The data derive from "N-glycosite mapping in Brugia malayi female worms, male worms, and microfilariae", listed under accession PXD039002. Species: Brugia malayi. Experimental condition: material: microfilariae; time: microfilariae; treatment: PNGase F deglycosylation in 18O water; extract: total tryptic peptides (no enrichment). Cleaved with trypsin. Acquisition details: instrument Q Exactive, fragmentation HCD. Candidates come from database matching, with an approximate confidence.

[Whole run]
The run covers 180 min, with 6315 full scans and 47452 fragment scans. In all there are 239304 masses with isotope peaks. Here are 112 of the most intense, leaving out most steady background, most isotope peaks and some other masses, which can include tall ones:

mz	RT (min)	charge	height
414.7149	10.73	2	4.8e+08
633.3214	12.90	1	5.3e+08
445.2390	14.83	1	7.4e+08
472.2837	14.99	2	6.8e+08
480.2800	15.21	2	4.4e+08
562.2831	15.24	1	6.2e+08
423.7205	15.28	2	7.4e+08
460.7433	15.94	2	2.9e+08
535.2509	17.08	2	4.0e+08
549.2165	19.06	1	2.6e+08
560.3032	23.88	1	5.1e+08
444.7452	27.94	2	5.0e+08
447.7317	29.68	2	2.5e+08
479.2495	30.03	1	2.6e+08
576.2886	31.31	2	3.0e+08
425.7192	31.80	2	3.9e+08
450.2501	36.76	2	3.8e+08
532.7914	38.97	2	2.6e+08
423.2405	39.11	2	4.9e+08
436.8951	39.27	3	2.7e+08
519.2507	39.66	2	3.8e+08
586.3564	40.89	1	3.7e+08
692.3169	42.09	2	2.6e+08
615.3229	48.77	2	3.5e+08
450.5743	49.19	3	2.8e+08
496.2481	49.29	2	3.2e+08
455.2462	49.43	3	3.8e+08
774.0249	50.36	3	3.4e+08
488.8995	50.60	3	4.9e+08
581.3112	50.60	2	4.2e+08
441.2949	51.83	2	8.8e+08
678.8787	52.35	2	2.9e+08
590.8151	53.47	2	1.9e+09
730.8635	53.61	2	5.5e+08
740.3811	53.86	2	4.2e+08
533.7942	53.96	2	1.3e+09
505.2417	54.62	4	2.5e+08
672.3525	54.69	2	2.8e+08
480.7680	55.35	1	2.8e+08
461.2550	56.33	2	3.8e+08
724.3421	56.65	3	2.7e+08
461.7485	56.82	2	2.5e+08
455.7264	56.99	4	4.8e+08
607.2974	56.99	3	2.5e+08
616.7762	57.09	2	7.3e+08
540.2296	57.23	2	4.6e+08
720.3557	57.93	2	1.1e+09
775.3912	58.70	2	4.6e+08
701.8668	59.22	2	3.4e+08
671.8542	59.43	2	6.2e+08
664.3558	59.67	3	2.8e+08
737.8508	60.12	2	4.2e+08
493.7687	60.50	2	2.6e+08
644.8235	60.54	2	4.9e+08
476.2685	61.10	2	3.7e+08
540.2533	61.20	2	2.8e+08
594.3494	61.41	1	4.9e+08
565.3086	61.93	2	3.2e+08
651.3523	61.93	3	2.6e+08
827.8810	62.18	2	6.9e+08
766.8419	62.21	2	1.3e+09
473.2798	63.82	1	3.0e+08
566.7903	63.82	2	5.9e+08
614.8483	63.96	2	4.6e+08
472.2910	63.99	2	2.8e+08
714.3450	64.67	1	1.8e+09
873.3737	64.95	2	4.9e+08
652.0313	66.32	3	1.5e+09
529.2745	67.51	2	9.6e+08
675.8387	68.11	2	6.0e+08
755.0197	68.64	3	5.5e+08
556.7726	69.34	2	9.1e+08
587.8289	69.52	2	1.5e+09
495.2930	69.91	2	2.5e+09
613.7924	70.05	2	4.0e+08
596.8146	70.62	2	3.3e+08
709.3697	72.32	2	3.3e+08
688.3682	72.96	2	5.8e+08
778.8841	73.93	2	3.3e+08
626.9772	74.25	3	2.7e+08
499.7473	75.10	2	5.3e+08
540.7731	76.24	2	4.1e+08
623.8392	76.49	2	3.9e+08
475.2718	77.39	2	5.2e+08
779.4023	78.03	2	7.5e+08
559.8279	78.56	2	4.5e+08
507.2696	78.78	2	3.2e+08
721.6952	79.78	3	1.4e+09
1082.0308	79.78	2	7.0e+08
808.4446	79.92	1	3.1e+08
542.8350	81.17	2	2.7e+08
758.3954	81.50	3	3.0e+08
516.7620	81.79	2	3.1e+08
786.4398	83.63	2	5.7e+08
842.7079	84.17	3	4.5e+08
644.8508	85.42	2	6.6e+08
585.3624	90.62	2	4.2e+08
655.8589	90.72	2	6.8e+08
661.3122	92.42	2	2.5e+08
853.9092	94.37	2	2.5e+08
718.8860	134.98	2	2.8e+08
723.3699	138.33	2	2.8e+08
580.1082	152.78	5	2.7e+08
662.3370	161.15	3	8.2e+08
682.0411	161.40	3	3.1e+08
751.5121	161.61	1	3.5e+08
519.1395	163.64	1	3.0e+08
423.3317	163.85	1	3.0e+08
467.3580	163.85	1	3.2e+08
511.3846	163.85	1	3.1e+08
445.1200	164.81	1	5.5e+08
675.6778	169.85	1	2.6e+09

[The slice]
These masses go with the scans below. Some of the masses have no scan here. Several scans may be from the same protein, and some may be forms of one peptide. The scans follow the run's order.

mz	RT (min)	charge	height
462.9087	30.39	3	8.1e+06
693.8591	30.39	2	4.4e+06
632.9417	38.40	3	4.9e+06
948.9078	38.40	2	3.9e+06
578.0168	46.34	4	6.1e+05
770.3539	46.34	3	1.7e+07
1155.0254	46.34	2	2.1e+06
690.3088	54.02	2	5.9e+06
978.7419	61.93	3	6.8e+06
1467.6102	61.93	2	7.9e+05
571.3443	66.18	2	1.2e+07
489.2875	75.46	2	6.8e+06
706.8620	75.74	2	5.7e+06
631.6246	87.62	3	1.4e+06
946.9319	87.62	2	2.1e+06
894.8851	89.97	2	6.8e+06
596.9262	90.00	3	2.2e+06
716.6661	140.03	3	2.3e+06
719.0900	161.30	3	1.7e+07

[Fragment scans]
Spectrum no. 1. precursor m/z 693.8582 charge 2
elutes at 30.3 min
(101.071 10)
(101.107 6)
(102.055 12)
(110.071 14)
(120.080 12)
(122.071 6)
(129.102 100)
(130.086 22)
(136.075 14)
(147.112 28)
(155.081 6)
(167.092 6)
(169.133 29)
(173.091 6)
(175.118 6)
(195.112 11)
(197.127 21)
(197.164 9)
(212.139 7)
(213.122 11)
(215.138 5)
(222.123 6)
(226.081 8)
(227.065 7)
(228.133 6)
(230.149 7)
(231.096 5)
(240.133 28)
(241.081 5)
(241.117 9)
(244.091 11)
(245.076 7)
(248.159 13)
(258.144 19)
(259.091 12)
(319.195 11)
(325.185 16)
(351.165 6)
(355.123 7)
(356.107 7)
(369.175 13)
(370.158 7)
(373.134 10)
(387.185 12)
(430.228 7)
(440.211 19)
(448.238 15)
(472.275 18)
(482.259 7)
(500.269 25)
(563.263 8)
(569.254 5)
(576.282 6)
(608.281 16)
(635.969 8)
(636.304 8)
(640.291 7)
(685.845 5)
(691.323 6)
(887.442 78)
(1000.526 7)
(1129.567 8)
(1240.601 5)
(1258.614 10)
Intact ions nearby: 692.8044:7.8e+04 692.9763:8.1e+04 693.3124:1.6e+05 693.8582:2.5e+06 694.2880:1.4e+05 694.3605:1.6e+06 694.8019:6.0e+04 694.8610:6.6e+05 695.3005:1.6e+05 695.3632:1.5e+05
Ion assignments: 147.112 (y_1 +K); 248.159 (y_2 +T); 319.195 (y_3 +A); 448.238 (y_4 +E); 563.263 (y_5 +D); 691.323 (y_6 +Q); 887.442 (y_8 +PV); 1000.526 (y_9 +I); 1129.567 (y_10 +E); 1258.614 (y_11 +E); 258.144 (b_2 +KE); 387.185 (b_3 +E); 500.269 (b_4 +I); 1240.601 (b_11); 129.102 (y_1-H2O); 130.086 (y_1-NH3); 430.228 (y_4-H2O); 240.133 (b_2-H2O); 241.117 (b_2-NH3); 369.175 (b_3-H2O); 370.158 (b_3-NH3); 482.259 (b_4-H2O); 101.107 (a_1); 230.149 (a_2); 472.275 (a_4); 155.081 (int. AT-H2O); 169.133 (int. PV-CO); 173.091 (int. AT); 197.127 (int. PV); 227.065 (int. DE-H2O); 228.133 (int. VQ); 231.096 (int. EE-CO); 241.081 (int. EE-H2O); 244.091 (int. QD); 245.076 (int. DE); 259.091 (int. EE); 325.185 (int. PVQ); 355.123 (int. QDE-H2O); 373.134 (int. QDE); 440.211 (int. PVQD); 569.254 (int. PVQDE); 640.291 (int. PVQDEA); 101.071 (immonium Q); 102.055 (immonium E)
Proposed sequence: KEEIPVQDEATK
Probability correct: 0.99
Source protein: Protein dpy-30 homolog (bma-dpy-30, A0A0J9XYF2)

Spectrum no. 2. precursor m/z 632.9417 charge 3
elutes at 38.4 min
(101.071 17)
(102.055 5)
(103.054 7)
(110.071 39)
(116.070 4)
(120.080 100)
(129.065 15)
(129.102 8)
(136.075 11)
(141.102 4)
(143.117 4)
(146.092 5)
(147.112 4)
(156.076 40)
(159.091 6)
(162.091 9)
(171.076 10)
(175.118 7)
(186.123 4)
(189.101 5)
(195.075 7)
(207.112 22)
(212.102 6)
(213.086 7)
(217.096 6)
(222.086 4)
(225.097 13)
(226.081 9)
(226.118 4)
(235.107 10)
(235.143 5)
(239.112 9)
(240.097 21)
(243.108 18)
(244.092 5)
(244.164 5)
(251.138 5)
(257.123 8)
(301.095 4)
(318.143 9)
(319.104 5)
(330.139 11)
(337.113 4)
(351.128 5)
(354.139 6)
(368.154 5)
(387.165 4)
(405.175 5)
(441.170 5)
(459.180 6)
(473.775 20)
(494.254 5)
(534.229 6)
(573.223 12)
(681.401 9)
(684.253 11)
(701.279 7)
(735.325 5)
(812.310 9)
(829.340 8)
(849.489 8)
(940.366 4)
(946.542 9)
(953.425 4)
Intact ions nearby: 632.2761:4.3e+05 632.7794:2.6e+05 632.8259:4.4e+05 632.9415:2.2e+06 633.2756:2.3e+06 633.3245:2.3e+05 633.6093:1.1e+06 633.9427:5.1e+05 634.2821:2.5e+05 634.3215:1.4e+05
Ion assignments: 156.076 (y_1 +H); 243.108 (y_2 +S); 330.139 (y_3 +S); 459.180 (y_4 +E); 573.223 (y_5 +N); 701.279 (y_6 +Q); 829.340 (y_7 +Q); 235.107 (b_2 +FS); 225.097 (y_2-H2O); 441.170 (y_4-H2O); 684.253 (y_6-NH3); 812.310 (y_7-NH3); 940.366 (y_8-NH3); 534.229 (y_9-H2O++); 217.096 (b_2-H2O); 318.143 (b_3-H2O); 405.175 (b_4-H2O); 207.112 (a_2); 226.081 (int. NE-H2O); 244.092 (int. NE); 257.123 (int. QQ); 101.071 (immonium Q); 102.055 (immonium E); 110.071 (immonium H); 120.080 (immonium F)
Proposed sequence: FSTSFNQQQQQNESSH
Probability correct: 0.99
Source protein: Protein dpy-30 homolog (bma-dpy-30, A0A0J9XYF2)

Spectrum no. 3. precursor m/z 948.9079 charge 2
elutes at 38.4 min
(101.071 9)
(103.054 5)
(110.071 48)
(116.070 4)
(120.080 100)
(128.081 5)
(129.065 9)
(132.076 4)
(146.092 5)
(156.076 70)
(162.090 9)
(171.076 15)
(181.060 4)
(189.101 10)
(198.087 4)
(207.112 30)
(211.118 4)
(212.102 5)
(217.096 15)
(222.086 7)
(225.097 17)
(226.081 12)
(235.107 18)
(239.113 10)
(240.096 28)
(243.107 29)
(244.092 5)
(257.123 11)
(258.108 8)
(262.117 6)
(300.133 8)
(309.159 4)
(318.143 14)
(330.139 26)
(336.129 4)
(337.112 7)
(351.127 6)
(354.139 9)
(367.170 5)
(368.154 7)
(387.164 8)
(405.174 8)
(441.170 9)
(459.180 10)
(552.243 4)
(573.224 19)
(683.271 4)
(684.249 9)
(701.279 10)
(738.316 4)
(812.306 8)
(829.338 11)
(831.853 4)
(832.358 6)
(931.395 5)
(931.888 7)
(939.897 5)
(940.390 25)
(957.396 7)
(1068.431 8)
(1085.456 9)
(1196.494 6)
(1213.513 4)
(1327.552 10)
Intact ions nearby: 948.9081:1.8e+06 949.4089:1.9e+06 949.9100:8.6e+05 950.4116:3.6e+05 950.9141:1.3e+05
Same neutral mass as scan 2, in a different charge state and at about the same time. Shared peaks include scan 2's b_2, y_1, y_2, y_3, y_4, y_5, y_6 and y_7.
Ion assignments: 156.076 (y_1 +H); 243.107 (y_2 +S); 330.139 (y_3 +S); 459.180 (y_4 +E); 573.224 (y_5 +N); 701.279 (y_6 +Q); 829.338 (y_7 +Q); 957.396 (y_8 +Q); 1085.456 (y_9 +Q); 1213.513 (y_10 +Q); 1327.552 (y_11 +N); 831.853 (y_14++ +TSF); 235.107 (b_2 +FS); 225.097 (y_2-H2O); 441.170 (y_4-H2O); 683.271 (y_6-H2O); 684.249 (y_6-NH3); 812.306 (y_7-NH3); 1068.431 (y_9-NH3); 1196.494 (y_10-NH3); 217.096 (b_2-H2O); 318.143 (b_3-H2O); 405.174 (b_4-H2O); 552.243 (b_5-H2O); 207.112 (a_2); 939.897 (prec-H2O++); 940.390 (prec-NH3++); 226.081 (int. NE-H2O); 244.092 (int. NE); 257.123 (int. QQ); 262.117 (int. FN); 101.071 (immonium Q); 110.071 (immonium H); 120.080 (immonium F); 832.358 (y_14++ M+1)
Proposed sequence: FSTSFNQQQQQNESSH
Probability correct: 0.99
Source protein: Protein dpy-30 homolog (bma-dpy-30, A0A0J9XYF2)

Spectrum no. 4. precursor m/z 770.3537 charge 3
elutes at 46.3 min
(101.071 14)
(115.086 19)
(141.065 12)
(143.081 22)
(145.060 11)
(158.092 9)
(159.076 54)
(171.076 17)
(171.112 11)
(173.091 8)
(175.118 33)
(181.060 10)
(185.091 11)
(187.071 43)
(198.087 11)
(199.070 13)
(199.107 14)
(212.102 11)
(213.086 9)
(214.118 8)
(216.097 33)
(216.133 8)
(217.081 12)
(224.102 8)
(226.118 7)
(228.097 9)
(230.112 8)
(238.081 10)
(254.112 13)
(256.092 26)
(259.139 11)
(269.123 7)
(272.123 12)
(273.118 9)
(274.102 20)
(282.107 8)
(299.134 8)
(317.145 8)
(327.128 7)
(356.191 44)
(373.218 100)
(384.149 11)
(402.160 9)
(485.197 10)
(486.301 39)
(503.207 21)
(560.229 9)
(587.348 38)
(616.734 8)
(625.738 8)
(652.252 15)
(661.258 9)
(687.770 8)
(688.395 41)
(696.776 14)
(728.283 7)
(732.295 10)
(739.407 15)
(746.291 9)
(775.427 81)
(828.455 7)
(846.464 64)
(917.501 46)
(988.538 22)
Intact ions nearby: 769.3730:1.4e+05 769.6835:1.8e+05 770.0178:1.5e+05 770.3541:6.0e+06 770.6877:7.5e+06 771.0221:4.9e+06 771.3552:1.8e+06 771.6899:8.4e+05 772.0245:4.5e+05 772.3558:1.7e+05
Ion assignments: 175.118 (y_1 +R); 373.218 (y_3 +PT); 486.301 (y_4 +I); 587.348 (y_5 +T); 688.395 (y_6 +T); 775.427 (y_7 +S); 846.464 (y_8 +A); 917.501 (y_9 +A); 988.538 (y_10 +A); 187.071 (b_2 +DA); 274.102 (b_3 +S); 402.160 (b_4 +Q); 503.207 (b_5 +T); 560.229 (b_6 +G); 746.291 (b_8 +GE); 158.092 (y_1-NH3); 259.139 (y_2-NH3); 356.191 (y_3-NH3); 828.455 (y_8-H2O); 256.092 (b_3-H2O); 384.149 (b_4-H2O); 485.197 (b_5-H2O); 728.283 (b_8-H2O); 159.076 (a_2); 115.086 (int. AA-CO); 143.081 (int. AA); 145.060 (int. SG); 171.112 (int. PT-CO); 173.091 (int. TA); 198.087 (int. SQ-H2O); 199.070 (int. ES-H2O); 199.107 (int. PT); 212.102 (int. QT-H2O); 214.118 (int. AAA); 216.097 (int. SQ); 217.081 (int. ES); 230.112 (int. QT); 299.134 (int. SQT-H2O); 317.145 (int. SQT); 101.071 (immonium Q)
Proposed sequence: DASQTGGESGSGDTAAAASTTIPTR
Probability correct: 0.99
Source protein: Protein dpy-30 homolog (bma-dpy-30, A0A0J9XYF2)

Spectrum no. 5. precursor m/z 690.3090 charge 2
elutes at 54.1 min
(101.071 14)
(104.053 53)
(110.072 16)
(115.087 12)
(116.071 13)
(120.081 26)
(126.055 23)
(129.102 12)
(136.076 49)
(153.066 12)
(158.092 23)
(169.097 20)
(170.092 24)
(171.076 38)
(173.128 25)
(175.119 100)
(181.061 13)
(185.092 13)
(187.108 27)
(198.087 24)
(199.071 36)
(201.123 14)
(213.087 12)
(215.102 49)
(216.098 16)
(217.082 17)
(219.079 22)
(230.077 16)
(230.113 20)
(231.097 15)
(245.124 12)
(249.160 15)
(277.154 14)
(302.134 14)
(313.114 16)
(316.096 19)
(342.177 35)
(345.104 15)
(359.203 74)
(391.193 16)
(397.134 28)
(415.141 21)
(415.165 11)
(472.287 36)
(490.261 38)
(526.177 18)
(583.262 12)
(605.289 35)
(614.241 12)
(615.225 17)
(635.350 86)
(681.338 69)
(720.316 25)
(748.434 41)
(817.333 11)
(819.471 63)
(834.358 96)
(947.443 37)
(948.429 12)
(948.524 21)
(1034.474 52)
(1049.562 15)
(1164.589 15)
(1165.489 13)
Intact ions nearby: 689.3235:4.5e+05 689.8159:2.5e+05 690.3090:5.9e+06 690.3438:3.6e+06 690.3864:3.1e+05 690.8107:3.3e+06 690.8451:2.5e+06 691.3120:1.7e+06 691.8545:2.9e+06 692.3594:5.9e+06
Ion assignments: 175.119 (y_1 +R); 391.193 (y_3 +TD); 490.261 (y_4 +V); 605.289 (y_5 +D); 720.316 (y_6 +D); 834.358 (y_7 +N); 947.443 (y_8 +I); 1034.474 (y_9 +S); 583.262 (y_10++ +M); 215.102 (b_2 +VD); 158.092 (y_1-NH3); 817.333 (y_7-NH3); 415.165 (b_4-H2O); 187.108 (a_2); 345.104 (int. NDD); 104.053 (immonium M)
Proposed sequence: VDMSINDDVTDR
Probability correct: 0.99
Source protein: Bm3063 (Bm3063, A0A0J9Y4R8)
Probably mixed in: QSDTEAIYLPSR [z=2] - 216.098 (b_2); 359.203 (y_3); 472.287 (y_4); 635.350 (y_5); 748.434 (y_6); 819.471 (y_7); 1049.562 (y_9); 1164.589 (y_10)

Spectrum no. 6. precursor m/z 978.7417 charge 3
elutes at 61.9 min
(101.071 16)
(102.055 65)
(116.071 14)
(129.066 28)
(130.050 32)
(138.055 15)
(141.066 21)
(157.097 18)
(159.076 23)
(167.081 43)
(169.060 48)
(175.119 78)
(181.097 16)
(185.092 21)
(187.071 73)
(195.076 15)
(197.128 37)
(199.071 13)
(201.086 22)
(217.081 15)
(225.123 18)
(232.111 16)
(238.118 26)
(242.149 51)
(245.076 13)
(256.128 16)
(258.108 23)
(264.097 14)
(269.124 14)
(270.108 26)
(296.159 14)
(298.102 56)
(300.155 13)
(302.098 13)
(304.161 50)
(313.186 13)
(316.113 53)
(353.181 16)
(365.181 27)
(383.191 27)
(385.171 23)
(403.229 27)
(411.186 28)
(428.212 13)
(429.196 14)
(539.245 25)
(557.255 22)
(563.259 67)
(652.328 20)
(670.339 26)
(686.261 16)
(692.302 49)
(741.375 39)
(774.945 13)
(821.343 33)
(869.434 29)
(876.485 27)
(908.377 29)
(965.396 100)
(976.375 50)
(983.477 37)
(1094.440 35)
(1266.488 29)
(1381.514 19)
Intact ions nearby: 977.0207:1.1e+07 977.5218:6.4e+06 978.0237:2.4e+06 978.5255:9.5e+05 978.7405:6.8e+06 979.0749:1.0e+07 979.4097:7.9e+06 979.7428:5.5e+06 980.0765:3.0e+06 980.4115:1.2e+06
Ion assignments: 175.119 (y_1 +R); 304.161 (y_2 +E); 403.229 (y_3 +V); 563.259 (y_4 +C(cam)); 692.302 (y_5 +E); 821.343 (y_6 +E); 908.377 (y_7 +S); 965.396 (y_8 +G); 1094.440 (y_9 +E); 1266.488 (y_11 +GD); 1381.514 (y_12 +D); 976.375 (y_18++); 187.071 (b_2 +EG); 316.113 (b_3 +E); 429.196 (b_4 +I); 557.255 (b_5 +Q); 670.339 (b_6 +L); 741.375 (b_7 +A); 869.434 (b_9 +GA); 983.477 (b_10 +N); 169.060 (b_2-H2O); 298.102 (b_3-H2O); 411.186 (b_4-H2O); 539.245 (b_5-H2O); 652.328 (b_6-H2O); 102.055 (a_1); 159.076 (a_2); 129.066 (int. AG); 157.097 (int. PS-CO); 167.081 (int. PS-H2O); 185.092 (int. PS); 199.071 (int. SE-H2O); 201.086 (int. AE); 217.081 (int. SE); 238.118 (int. PSA-H2O); 242.149 (int. IQ); 245.076 (int. ED); 256.128 (int. PSA); 258.108 (int. AEG); 300.155 (int. GEI); 302.098 (int. GED); 313.186 (int. QLA); 385.171 (int. PSAE); 428.212 (int. GEIQ); 101.071 (immonium Q)
Proposed sequence: EGEIQLAGANPSAEGEDGDEGSEEC(cam)VER
Probability correct: 0.99
Source protein: Translationally-controlled tumor protein homolog (P90697)

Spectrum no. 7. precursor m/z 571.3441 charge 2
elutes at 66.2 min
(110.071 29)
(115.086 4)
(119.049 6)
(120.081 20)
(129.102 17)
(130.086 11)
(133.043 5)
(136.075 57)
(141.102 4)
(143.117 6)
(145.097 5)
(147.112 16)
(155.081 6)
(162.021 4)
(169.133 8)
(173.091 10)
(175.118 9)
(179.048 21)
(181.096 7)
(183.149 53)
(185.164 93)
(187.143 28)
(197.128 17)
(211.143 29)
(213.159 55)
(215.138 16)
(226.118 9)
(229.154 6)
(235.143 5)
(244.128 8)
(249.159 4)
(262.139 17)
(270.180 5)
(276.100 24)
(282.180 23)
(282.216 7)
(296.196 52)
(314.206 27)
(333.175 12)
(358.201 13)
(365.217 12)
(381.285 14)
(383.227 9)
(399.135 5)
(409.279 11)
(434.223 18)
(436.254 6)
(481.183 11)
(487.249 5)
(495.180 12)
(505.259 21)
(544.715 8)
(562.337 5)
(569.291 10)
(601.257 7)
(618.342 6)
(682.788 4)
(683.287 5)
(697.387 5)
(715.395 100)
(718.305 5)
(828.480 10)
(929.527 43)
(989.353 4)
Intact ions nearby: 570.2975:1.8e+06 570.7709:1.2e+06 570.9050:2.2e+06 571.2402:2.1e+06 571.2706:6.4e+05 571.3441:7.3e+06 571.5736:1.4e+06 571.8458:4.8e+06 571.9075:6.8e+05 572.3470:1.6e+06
Ion assignments: 147.112 (y_1 +K); 262.139 (y_2 +D); 333.175 (y_3 +A); 434.223 (y_4 +T); 505.259 (y_5 +A); 618.342 (y_6 +I); 715.395 (y_7 +P); 358.201 (y_7++); 828.480 (y_8 +I); 929.527 (y_9 +T); 213.159 (b_2 +VL); 314.206 (b_3 +T); 129.102 (y_1-H2O); 130.086 (y_1-NH3); 244.128 (y_2-H2O); 487.249 (y_5-H2O); 697.387 (y_7-H2O); 296.196 (b_3-H2O); 409.279 (b_4-H2O); 185.164 (a_2); 562.337 (prec-H2O++); 145.097 (int. AT-CO); 155.081 (int. AT-H2O); 173.091 (int. AT); 183.149 (int. IP-CO); 187.143 (int. LT-CO); 197.128 (int. LT-H2O); 211.143 (int. IP); 215.138 (int. LT); 282.180 (int. PIA); 383.227 (int. PIAT); 569.291 (int. PIATAD)
Proposed sequence: VLTIPIATADK
Probability correct: 0.99
Source protein: Phosphoglucomutase/phosphomannomutase, C-terminal domain containing protein (A0A5S6PTA1)

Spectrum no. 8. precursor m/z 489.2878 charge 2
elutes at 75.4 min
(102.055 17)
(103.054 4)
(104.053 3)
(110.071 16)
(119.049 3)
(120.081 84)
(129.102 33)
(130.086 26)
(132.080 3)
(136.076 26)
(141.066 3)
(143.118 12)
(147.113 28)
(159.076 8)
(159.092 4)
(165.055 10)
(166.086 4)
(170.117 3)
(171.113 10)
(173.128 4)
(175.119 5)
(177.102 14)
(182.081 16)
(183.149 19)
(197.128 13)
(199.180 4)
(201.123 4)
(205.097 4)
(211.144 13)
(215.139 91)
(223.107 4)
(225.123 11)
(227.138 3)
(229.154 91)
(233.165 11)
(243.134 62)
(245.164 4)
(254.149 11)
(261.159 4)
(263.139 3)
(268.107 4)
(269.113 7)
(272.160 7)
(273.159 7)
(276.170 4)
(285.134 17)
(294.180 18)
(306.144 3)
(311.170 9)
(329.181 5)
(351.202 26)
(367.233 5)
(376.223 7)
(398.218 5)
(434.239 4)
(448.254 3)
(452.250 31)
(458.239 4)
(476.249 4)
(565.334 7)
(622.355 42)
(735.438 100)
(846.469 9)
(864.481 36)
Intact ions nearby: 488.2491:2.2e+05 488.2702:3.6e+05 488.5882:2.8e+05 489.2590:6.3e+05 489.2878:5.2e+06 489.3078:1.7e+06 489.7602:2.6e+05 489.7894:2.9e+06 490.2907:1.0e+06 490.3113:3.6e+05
Ion assignments: 147.113 (y_1 +K); 294.180 (y_2 +F); 351.202 (y_3 +G); 452.250 (y_4 +T); 565.334 (y_5 +L); 622.355 (y_6 +G); 735.438 (y_7 +L); 864.481 (y_8 +E); 243.134 (b_2 +IE); 129.102 (y_1-H2O); 130.086 (y_1-NH3); 276.170 (y_2-H2O); 434.239 (y_4-H2O); 846.469 (y_8-H2O); 225.123 (b_2-H2O); 215.139 (a_2); 141.066 (int. TG-H2O); 143.118 (int. LG-CO); 159.076 (int. TG); 171.113 (int. LG); 177.102 (int. GF-CO); 205.097 (int. GF); 254.149 (int. GLT-H2O); 272.160 (int. GLT); 306.144 (int. TGF); 329.181 (int. GLTG); 102.055 (immonium E); 120.081 (immonium F)
Proposed sequence: IELGLTGFK
Probability correct: 0.99
Source protein: Phosphoglucomutase/phosphomannomutase, C-terminal domain containing protein (A0A5S6PTA1)

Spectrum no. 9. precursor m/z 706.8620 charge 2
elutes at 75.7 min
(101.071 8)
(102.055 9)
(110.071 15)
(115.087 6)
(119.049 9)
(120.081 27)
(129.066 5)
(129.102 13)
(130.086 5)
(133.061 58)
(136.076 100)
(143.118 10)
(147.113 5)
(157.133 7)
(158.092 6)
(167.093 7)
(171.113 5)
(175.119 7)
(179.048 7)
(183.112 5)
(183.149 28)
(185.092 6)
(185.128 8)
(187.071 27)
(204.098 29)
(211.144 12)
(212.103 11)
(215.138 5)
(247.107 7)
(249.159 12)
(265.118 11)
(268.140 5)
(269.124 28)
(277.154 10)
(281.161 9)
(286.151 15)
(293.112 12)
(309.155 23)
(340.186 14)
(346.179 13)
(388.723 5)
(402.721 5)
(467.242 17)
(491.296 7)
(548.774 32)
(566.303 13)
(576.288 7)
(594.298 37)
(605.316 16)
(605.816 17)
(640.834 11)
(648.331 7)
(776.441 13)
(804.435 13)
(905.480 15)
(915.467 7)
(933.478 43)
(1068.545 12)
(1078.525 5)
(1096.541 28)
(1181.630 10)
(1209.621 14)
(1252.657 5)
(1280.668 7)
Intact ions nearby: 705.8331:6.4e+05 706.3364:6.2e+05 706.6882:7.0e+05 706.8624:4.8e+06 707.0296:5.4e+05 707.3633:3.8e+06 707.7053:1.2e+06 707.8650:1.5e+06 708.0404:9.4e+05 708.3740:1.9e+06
Ion assignments: 133.061 (y_1 +N); 204.098 (y_2 +A); 286.151 (b_2 +ER); 594.298 (b_5 +PPN); 346.179 (b_6++ +P); 804.435 (b_7 +I); 402.721 (b_7++); 933.478 (b_8 +E); 467.242 (b_8++); 1096.541 (b_9 +Y); 548.774 (b_9++); 1209.621 (b_10 +L); 605.316 (b_10++); 1280.668 (b_11 +A); 640.834 (b_11++); 187.071 (y_2-NH3); 268.140 (b_2-H2O); 269.124 (b_2-NH3); 576.288 (b_5-H2O); 915.467 (b_8-H2O); 1078.525 (b_9-H2O); 102.055 (a_1); 566.303 (a_5); 776.441 (a_7); 905.480 (a_8); 1068.545 (a_9); 1181.630 (a_10); 157.133 (int. LA-CO); 183.149 (int. PI-CO); 185.128 (int. LA); 211.144 (int. PI); 212.103 (int. PN); 249.159 (int. YL-CO); 265.118 (int. EY-CO); 277.154 (int. YL); 293.112 (int. EY); 309.155 (int. PPN); 340.186 (int. PIE); 648.331 (int. PPNPIE); 136.076 (immonium Y); 605.816 (b_10++ M+1)
Proposed sequence: ERPPNPIEYLAN
Probability correct: 0.65
Runners-up: ERPNPPIEYLAN, 0.30
The peaks leave doubt about the order of one residue pair.
Source protein: Protein dpy-30 homolog (bma-dpy-30, A0A0J9XYF2), if the peptide is right

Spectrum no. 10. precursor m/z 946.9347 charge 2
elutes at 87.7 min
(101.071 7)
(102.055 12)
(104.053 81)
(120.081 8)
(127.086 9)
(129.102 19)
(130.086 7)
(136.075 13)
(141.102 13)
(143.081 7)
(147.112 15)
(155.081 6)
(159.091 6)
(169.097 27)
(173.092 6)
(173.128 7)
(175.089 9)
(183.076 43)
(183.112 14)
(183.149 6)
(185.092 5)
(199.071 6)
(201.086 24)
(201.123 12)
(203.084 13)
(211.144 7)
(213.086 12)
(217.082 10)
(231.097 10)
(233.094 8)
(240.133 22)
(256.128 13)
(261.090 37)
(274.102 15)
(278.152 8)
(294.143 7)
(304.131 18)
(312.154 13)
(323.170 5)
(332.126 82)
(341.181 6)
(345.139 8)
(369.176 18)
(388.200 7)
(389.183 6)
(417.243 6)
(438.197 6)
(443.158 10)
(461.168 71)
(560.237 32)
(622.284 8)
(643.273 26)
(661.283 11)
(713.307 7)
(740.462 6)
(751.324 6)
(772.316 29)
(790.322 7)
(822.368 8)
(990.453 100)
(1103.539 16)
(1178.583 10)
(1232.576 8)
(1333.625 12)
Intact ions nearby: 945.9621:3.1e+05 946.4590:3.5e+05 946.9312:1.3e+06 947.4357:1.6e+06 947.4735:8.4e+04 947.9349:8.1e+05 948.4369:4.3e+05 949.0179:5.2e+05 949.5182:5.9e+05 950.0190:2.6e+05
Ion assignments: 147.112 (y_1 +K); 278.152 (y_2 +M); 622.284 (y_5 +SEQ); 751.324 (y_6 +E); 822.368 (y_7 +A); 990.453 (y_9 +PA); 1103.539 (y_10 +I); 1232.576 (y_11 +E); 1333.625 (y_12 +T); 201.086 (b_2 +(ac)-SA); 332.126 (b_3 +M); 461.168 (b_4 +E); 560.237 (b_5 +V); 661.283 (b_6 +T); 790.322 (b_7 +E); 129.102 (y_1-H2O); 130.086 (y_1-NH3); 388.200 (y_3-H2O); 389.183 (y_3-NH3); 438.197 (y_8-H2O++); 183.076 (b_2-H2O); 443.158 (b_4-H2O); 643.273 (b_6-H2O); 772.316 (b_7-H2O); 102.055 (a_1); 173.092 (a_2); 304.131 (a_3); 141.102 (int. PA-CO); 143.081 (int. AA); 169.097 (int. PA); 173.128 (int. VT-CO); 175.089 (int. AM-CO); 183.112 (int. VT-H2O); 183.149 (int. IP-CO); 199.071 (int. ES-H2O); 201.123 (int. VT); 203.084 (int. AM); 211.144 (int. IP); 213.086 (int. TE-H2O); 217.082 (int. ES); 231.097 (int. TE); 233.094 (int. ME-CO); 240.133 (int. PAA); 261.090 (int. ME); 345.139 (int. SEQ); 369.176 (int. PAAE); 101.071 (immonium Q); 104.053 (immonium M)
Proposed sequence: (ac)-SAMEVTEIPAAESEQMK
Probability correct: 0.99
Source protein: Protein dpy-30 homolog (bma-dpy-30, A0A0J9XYF2)

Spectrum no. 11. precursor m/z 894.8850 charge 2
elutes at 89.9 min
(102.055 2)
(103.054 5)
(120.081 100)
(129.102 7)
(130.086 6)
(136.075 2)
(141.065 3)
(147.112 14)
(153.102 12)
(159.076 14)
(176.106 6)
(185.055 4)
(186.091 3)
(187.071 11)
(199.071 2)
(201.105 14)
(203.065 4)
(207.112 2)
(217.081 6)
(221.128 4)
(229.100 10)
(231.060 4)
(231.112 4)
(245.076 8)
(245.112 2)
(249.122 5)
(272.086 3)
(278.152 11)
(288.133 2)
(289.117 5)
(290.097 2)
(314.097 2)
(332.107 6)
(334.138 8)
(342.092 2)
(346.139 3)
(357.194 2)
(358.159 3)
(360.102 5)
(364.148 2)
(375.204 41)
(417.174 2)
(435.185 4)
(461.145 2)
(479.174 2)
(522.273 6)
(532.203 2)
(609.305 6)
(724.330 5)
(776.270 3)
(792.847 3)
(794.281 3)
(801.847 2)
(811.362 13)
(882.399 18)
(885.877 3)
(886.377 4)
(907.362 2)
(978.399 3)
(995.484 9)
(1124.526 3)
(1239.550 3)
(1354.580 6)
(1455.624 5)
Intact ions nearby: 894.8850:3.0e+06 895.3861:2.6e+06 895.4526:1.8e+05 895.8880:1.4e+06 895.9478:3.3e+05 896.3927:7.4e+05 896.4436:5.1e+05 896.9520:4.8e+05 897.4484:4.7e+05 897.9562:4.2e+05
Ion assignments: 147.112 (y_1 +K); 278.152 (y_2 +M); 375.204 (y_3 +P); 522.273 (y_4 +F); 609.305 (y_5 +S); 724.330 (y_6 +D); 811.362 (y_7 +S); 882.399 (y_8 +A); 995.484 (y_9 +L); 1124.526 (y_10 +E); 1239.550 (y_11 +D); 1354.580 (y_12 +D); 1455.624 (y_13 +T); 801.847 (y_14++ +F); 187.071 (b_2 +DA); 334.138 (b_3 +F); 435.185 (b_4 +T); 794.281 (b_7 +DDE); 907.362 (b_8 +L); 978.399 (b_9 +A); 129.102 (y_1-H2O); 130.086 (y_1-NH3); 357.194 (y_3-H2O); 792.847 (y_14-H2O++); 417.174 (b_4-H2O); 532.203 (b_5-H2O); 776.270 (b_7-H2O); 159.076 (a_2); 885.877 (prec-H2O++); 185.055 (int. SD-H2O); 199.071 (int. TD-H2O); 201.105 (int. PM-CO); 203.065 (int. SD); 217.081 (int. TD); 221.128 (int. FT-CO); 229.100 (int. PM); 231.060 (int. DD); 231.112 (int. FT-H2O); 245.076 (int. DE); 249.122 (int. FT); 272.086 (int. SDS-H2O); 290.097 (int. SDS); 314.097 (int. TDD-H2O); 332.107 (int. TDD); 342.092 (int. DDE-H2O); 346.139 (int. FTD-H2O); 358.159 (int. DEL); 360.102 (int. DDE); 364.148 (int. FTD); 479.174 (int. FTDD); 102.055 (immonium E); 120.081 (immonium F); 886.377 (prec-H2O++ M+1)
Proposed sequence: DAFTDDELASDSFPMK
Probability correct: 0.99
Source protein: Translationally-controlled tumor protein homolog (P90697)

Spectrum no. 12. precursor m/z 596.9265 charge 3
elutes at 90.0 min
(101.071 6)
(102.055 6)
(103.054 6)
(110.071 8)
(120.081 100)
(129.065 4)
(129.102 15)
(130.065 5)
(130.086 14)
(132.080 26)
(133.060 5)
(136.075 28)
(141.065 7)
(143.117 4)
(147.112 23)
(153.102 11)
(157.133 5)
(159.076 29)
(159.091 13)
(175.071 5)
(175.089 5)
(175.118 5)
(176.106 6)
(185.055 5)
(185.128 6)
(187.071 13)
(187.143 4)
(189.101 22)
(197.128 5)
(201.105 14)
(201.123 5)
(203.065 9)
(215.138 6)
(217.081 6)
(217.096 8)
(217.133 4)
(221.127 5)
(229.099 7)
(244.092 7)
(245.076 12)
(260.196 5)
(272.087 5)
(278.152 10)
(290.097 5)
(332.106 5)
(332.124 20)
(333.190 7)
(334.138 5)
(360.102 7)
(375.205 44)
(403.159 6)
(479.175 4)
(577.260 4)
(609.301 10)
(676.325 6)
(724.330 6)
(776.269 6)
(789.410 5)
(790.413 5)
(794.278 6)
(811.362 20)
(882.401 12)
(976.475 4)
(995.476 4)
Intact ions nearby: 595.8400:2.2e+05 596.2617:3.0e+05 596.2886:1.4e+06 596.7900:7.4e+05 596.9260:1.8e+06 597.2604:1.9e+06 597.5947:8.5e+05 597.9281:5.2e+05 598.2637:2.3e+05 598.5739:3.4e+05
The same neutral mass as scan 11, in a different charge state and at about the same time. Recurring here: scan 11's y_1, y_2, y_3, y_5, y_6, y_7, y_8 and y_9.
Ion assignments: 147.112 (y_1 +K); 278.152 (y_2 +M); 375.205 (y_3 +P); 609.301 (y_5 +SF); 724.330 (y_6 +D); 811.362 (y_7 +S); 882.401 (y_8 +A); 995.476 (y_9 +L); 187.071 (b_2 +DA); 334.138 (b_3 +F); 794.278 (b_7); 129.102 (y_1-H2O); 130.086 (y_1-NH3); 776.269 (b_7-H2O); 159.076 (a_2); 157.133 (int. LA-CO); 175.071 (int. SD-CO); 185.055 (int. SD-H2O); 185.128 (int. LA); 201.105 (int. PM-CO); 203.065 (int. SD); 217.081 (int. TD); 229.099 (int. PM); 245.076 (int. DE); 272.087 (int. SDS-H2O); 290.097 (int. SDS); 332.106 (int. TDD); 360.102 (int. DDE); 479.175 (int. FTDD); 102.055 (immonium E); 120.081 (immonium F)
Proposed sequence: DAFTDDELASDSFPMK
Probability correct: 0.99
Source protein: Translationally-controlled tumor protein homolog (P90697)

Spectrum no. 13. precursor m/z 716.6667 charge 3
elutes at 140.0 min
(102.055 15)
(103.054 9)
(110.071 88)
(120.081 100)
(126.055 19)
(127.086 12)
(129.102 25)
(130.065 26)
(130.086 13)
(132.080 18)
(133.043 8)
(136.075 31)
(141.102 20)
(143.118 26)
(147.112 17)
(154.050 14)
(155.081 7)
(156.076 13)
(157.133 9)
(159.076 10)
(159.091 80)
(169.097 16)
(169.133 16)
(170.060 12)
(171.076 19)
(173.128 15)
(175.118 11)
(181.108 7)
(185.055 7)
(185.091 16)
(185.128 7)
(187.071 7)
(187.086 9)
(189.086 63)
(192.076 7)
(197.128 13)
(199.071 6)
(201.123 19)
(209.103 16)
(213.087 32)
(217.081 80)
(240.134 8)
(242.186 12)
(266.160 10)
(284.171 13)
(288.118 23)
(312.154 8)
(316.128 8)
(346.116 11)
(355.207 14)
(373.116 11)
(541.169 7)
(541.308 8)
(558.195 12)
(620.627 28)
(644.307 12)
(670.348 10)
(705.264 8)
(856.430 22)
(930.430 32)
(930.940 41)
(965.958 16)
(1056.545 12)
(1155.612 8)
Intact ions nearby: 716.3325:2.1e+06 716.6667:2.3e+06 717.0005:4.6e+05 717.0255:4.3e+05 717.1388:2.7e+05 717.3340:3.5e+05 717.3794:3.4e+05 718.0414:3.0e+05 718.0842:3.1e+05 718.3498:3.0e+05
Ion assignments: 147.112 (y_1 +K); 284.171 (y_2 +H); 355.207 (y_3 +A); 541.308 (y_5 +SV); 670.348 (y_6 +E); 856.430 (y_7 +W); 1056.545 (y_9 +SL); 1155.612 (y_10 +V); 930.430 (y_16++); 620.627 (y_16+++); 965.958 (y_17++ +A); 644.307 (y_17+++); 217.081 (b_2 +SE); 288.118 (b_3 +A); 129.102 (y_1-H2O); 130.086 (y_1-NH3); 266.160 (y_2-H2O); 199.071 (b_2-H2O); 189.086 (a_2); 141.102 (int. AP-CO); 169.097 (int. AP); 173.128 (int. SL-CO); 181.108 (int. AH-CO); 185.091 (int. PD-CO); 201.123 (int. SL); 209.103 (int. AH); 213.087 (int. PD); 316.128 (int. WE); 346.116 (int. C(cam)NA); 373.116 (int. PDC(cam)); 558.195 (int. PDC(cam)NA); 705.264 (int. PDC(cam)NAF); 102.055 (immonium E); 110.071 (immonium H); 120.081 (immonium F); 133.043 (immonium C(cam)); 159.091 (immonium W); 930.940 (y_16++ M+1)
Proposed sequence: SEAPDC(cam)NAFVSLWESVAHK as its M+1 isotope
Probability correct: 0.99
Source protein: Bm3063 (Bm3063, A0A0J9Y4R8)

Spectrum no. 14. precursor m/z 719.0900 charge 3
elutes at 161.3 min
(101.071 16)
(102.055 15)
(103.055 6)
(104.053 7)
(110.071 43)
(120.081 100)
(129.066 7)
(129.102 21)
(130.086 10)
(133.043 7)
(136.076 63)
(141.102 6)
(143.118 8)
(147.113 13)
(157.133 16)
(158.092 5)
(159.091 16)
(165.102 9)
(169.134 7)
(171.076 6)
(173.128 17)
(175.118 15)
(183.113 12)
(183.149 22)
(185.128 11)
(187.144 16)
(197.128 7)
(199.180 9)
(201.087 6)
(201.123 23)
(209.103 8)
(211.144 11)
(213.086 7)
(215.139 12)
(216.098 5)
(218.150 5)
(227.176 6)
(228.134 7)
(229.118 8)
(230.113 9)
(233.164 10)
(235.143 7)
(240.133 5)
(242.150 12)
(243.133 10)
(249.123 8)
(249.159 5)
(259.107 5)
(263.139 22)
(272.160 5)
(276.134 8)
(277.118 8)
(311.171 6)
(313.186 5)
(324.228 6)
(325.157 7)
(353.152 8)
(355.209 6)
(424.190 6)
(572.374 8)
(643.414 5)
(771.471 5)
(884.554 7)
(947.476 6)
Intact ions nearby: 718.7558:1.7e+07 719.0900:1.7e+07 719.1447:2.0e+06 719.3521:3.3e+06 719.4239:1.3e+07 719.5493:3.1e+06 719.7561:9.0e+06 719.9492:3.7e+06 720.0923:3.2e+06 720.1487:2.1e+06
Ion assignments: 147.113 (y_1 +K); 218.150 (y_2 +A); 572.374 (y_6); 643.414 (y_7 +A); 771.471 (y_8 +Q); 884.554 (y_9 +L); 947.476 (b_8); 129.102 (y_1-H2O); 130.086 (y_1-NH3); 201.123 (y_2-NH3); 101.071 (a_1); 242.150 (int. ALG); 313.186 (int. LQA); 324.228 (int. PIL); 136.076 (immonium Y)
Proposed sequence: QYLDQTVVPILLQALGALAK as its M+1 isotope
Probability correct: 0.85
Source protein: Protein dpy-30 homolog (bma-dpy-30, A0A0J9XYF2)

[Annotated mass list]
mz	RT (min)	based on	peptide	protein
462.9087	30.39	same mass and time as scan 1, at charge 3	KEEIPVQDEATK	bma-dpy-30
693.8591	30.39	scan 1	KEEIPVQDEATK	bma-dpy-30
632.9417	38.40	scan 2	FSTSFNQQQQQNESSH	bma-dpy-30
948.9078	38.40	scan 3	FSTSFNQQQQQNESSH	bma-dpy-30
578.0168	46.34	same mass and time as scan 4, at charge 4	DASQTGGESGSGDTAAAASTTIPTR	bma-dpy-30
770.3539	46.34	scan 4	DASQTGGESGSGDTAAAASTTIPTR	bma-dpy-30
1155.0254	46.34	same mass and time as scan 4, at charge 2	DASQTGGESGSGDTAAAASTTIPTR	bma-dpy-30
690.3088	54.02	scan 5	VDMSINDDVTDR	Bm3063 (A0A0J9Y4R8)
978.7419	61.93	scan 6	EGEIQLAGANPSAEGEDGDEGSEEC(cam)VER	Translationally-controlled tumor protein homolog (P90697)
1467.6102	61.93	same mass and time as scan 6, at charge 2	EGEIQLAGANPSAEGEDGDEGSEEC(cam)VER	Translationally-controlled tumor protein homolog (P90697)
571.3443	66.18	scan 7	VLTIPIATADK	Phosphoglucomutase/phosphomannomutase, C-terminal domain containing protein (A0A5S6PTA1)
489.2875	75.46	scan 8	IELGLTGFK	Phosphoglucomutase/phosphomannomutase, C-terminal domain containing protein (A0A5S6PTA1)
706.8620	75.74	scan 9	ERPPNPIEYLAN (uncertain)	bma-dpy-30, if the peptide is right
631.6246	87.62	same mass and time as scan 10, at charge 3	(ac)-SAMEVTEIPAAESEQMK	bma-dpy-30
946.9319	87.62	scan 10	(ac)-SAMEVTEIPAAESEQMK	bma-dpy-30
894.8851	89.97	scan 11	DAFTDDELASDSFPMK	Translationally-controlled tumor protein homolog (P90697)
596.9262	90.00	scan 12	DAFTDDELASDSFPMK	Translationally-controlled tumor protein homolog (P90697)
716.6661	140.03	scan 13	SEAPDC(cam)NAFVSLWESVAHK as its M+1 isotope	Bm3063 (A0A0J9Y4R8)
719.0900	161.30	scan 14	QYLDQTVVPILLQALGALAK as its M+1 isotope	bma-dpy-30

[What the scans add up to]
- Scans 1, 2, 3, 4, 10 and 14: 5 peptides of Protein dpy-30 homolog (bma-dpy-30, A0A0J9XYF2). These scans cover residues 2-18, 34-45, 71-115 and 136-151 of its 151 residues. Scan 9 may belong here too.
- Scans 5 and 13: 2 peptides of Bm3063 (Bm3063, A0A0J9Y4R8). These scans cover residues 209-227 and 237-248 of its 362 residues.
- Scans 6, 11 and 12: 2 peptides of Translationally-controlled tumor protein homolog (P90697). These scans cover residues 6-21 and 39-66 of its 181 residues.
- Scans 7 and 8: 2 peptides of Phosphoglucomutase/phosphomannomutase, C-terminal domain containing protein (A0A5S6PTA1). These scans cover residues 285-295 and 377-385 of its 591 residues.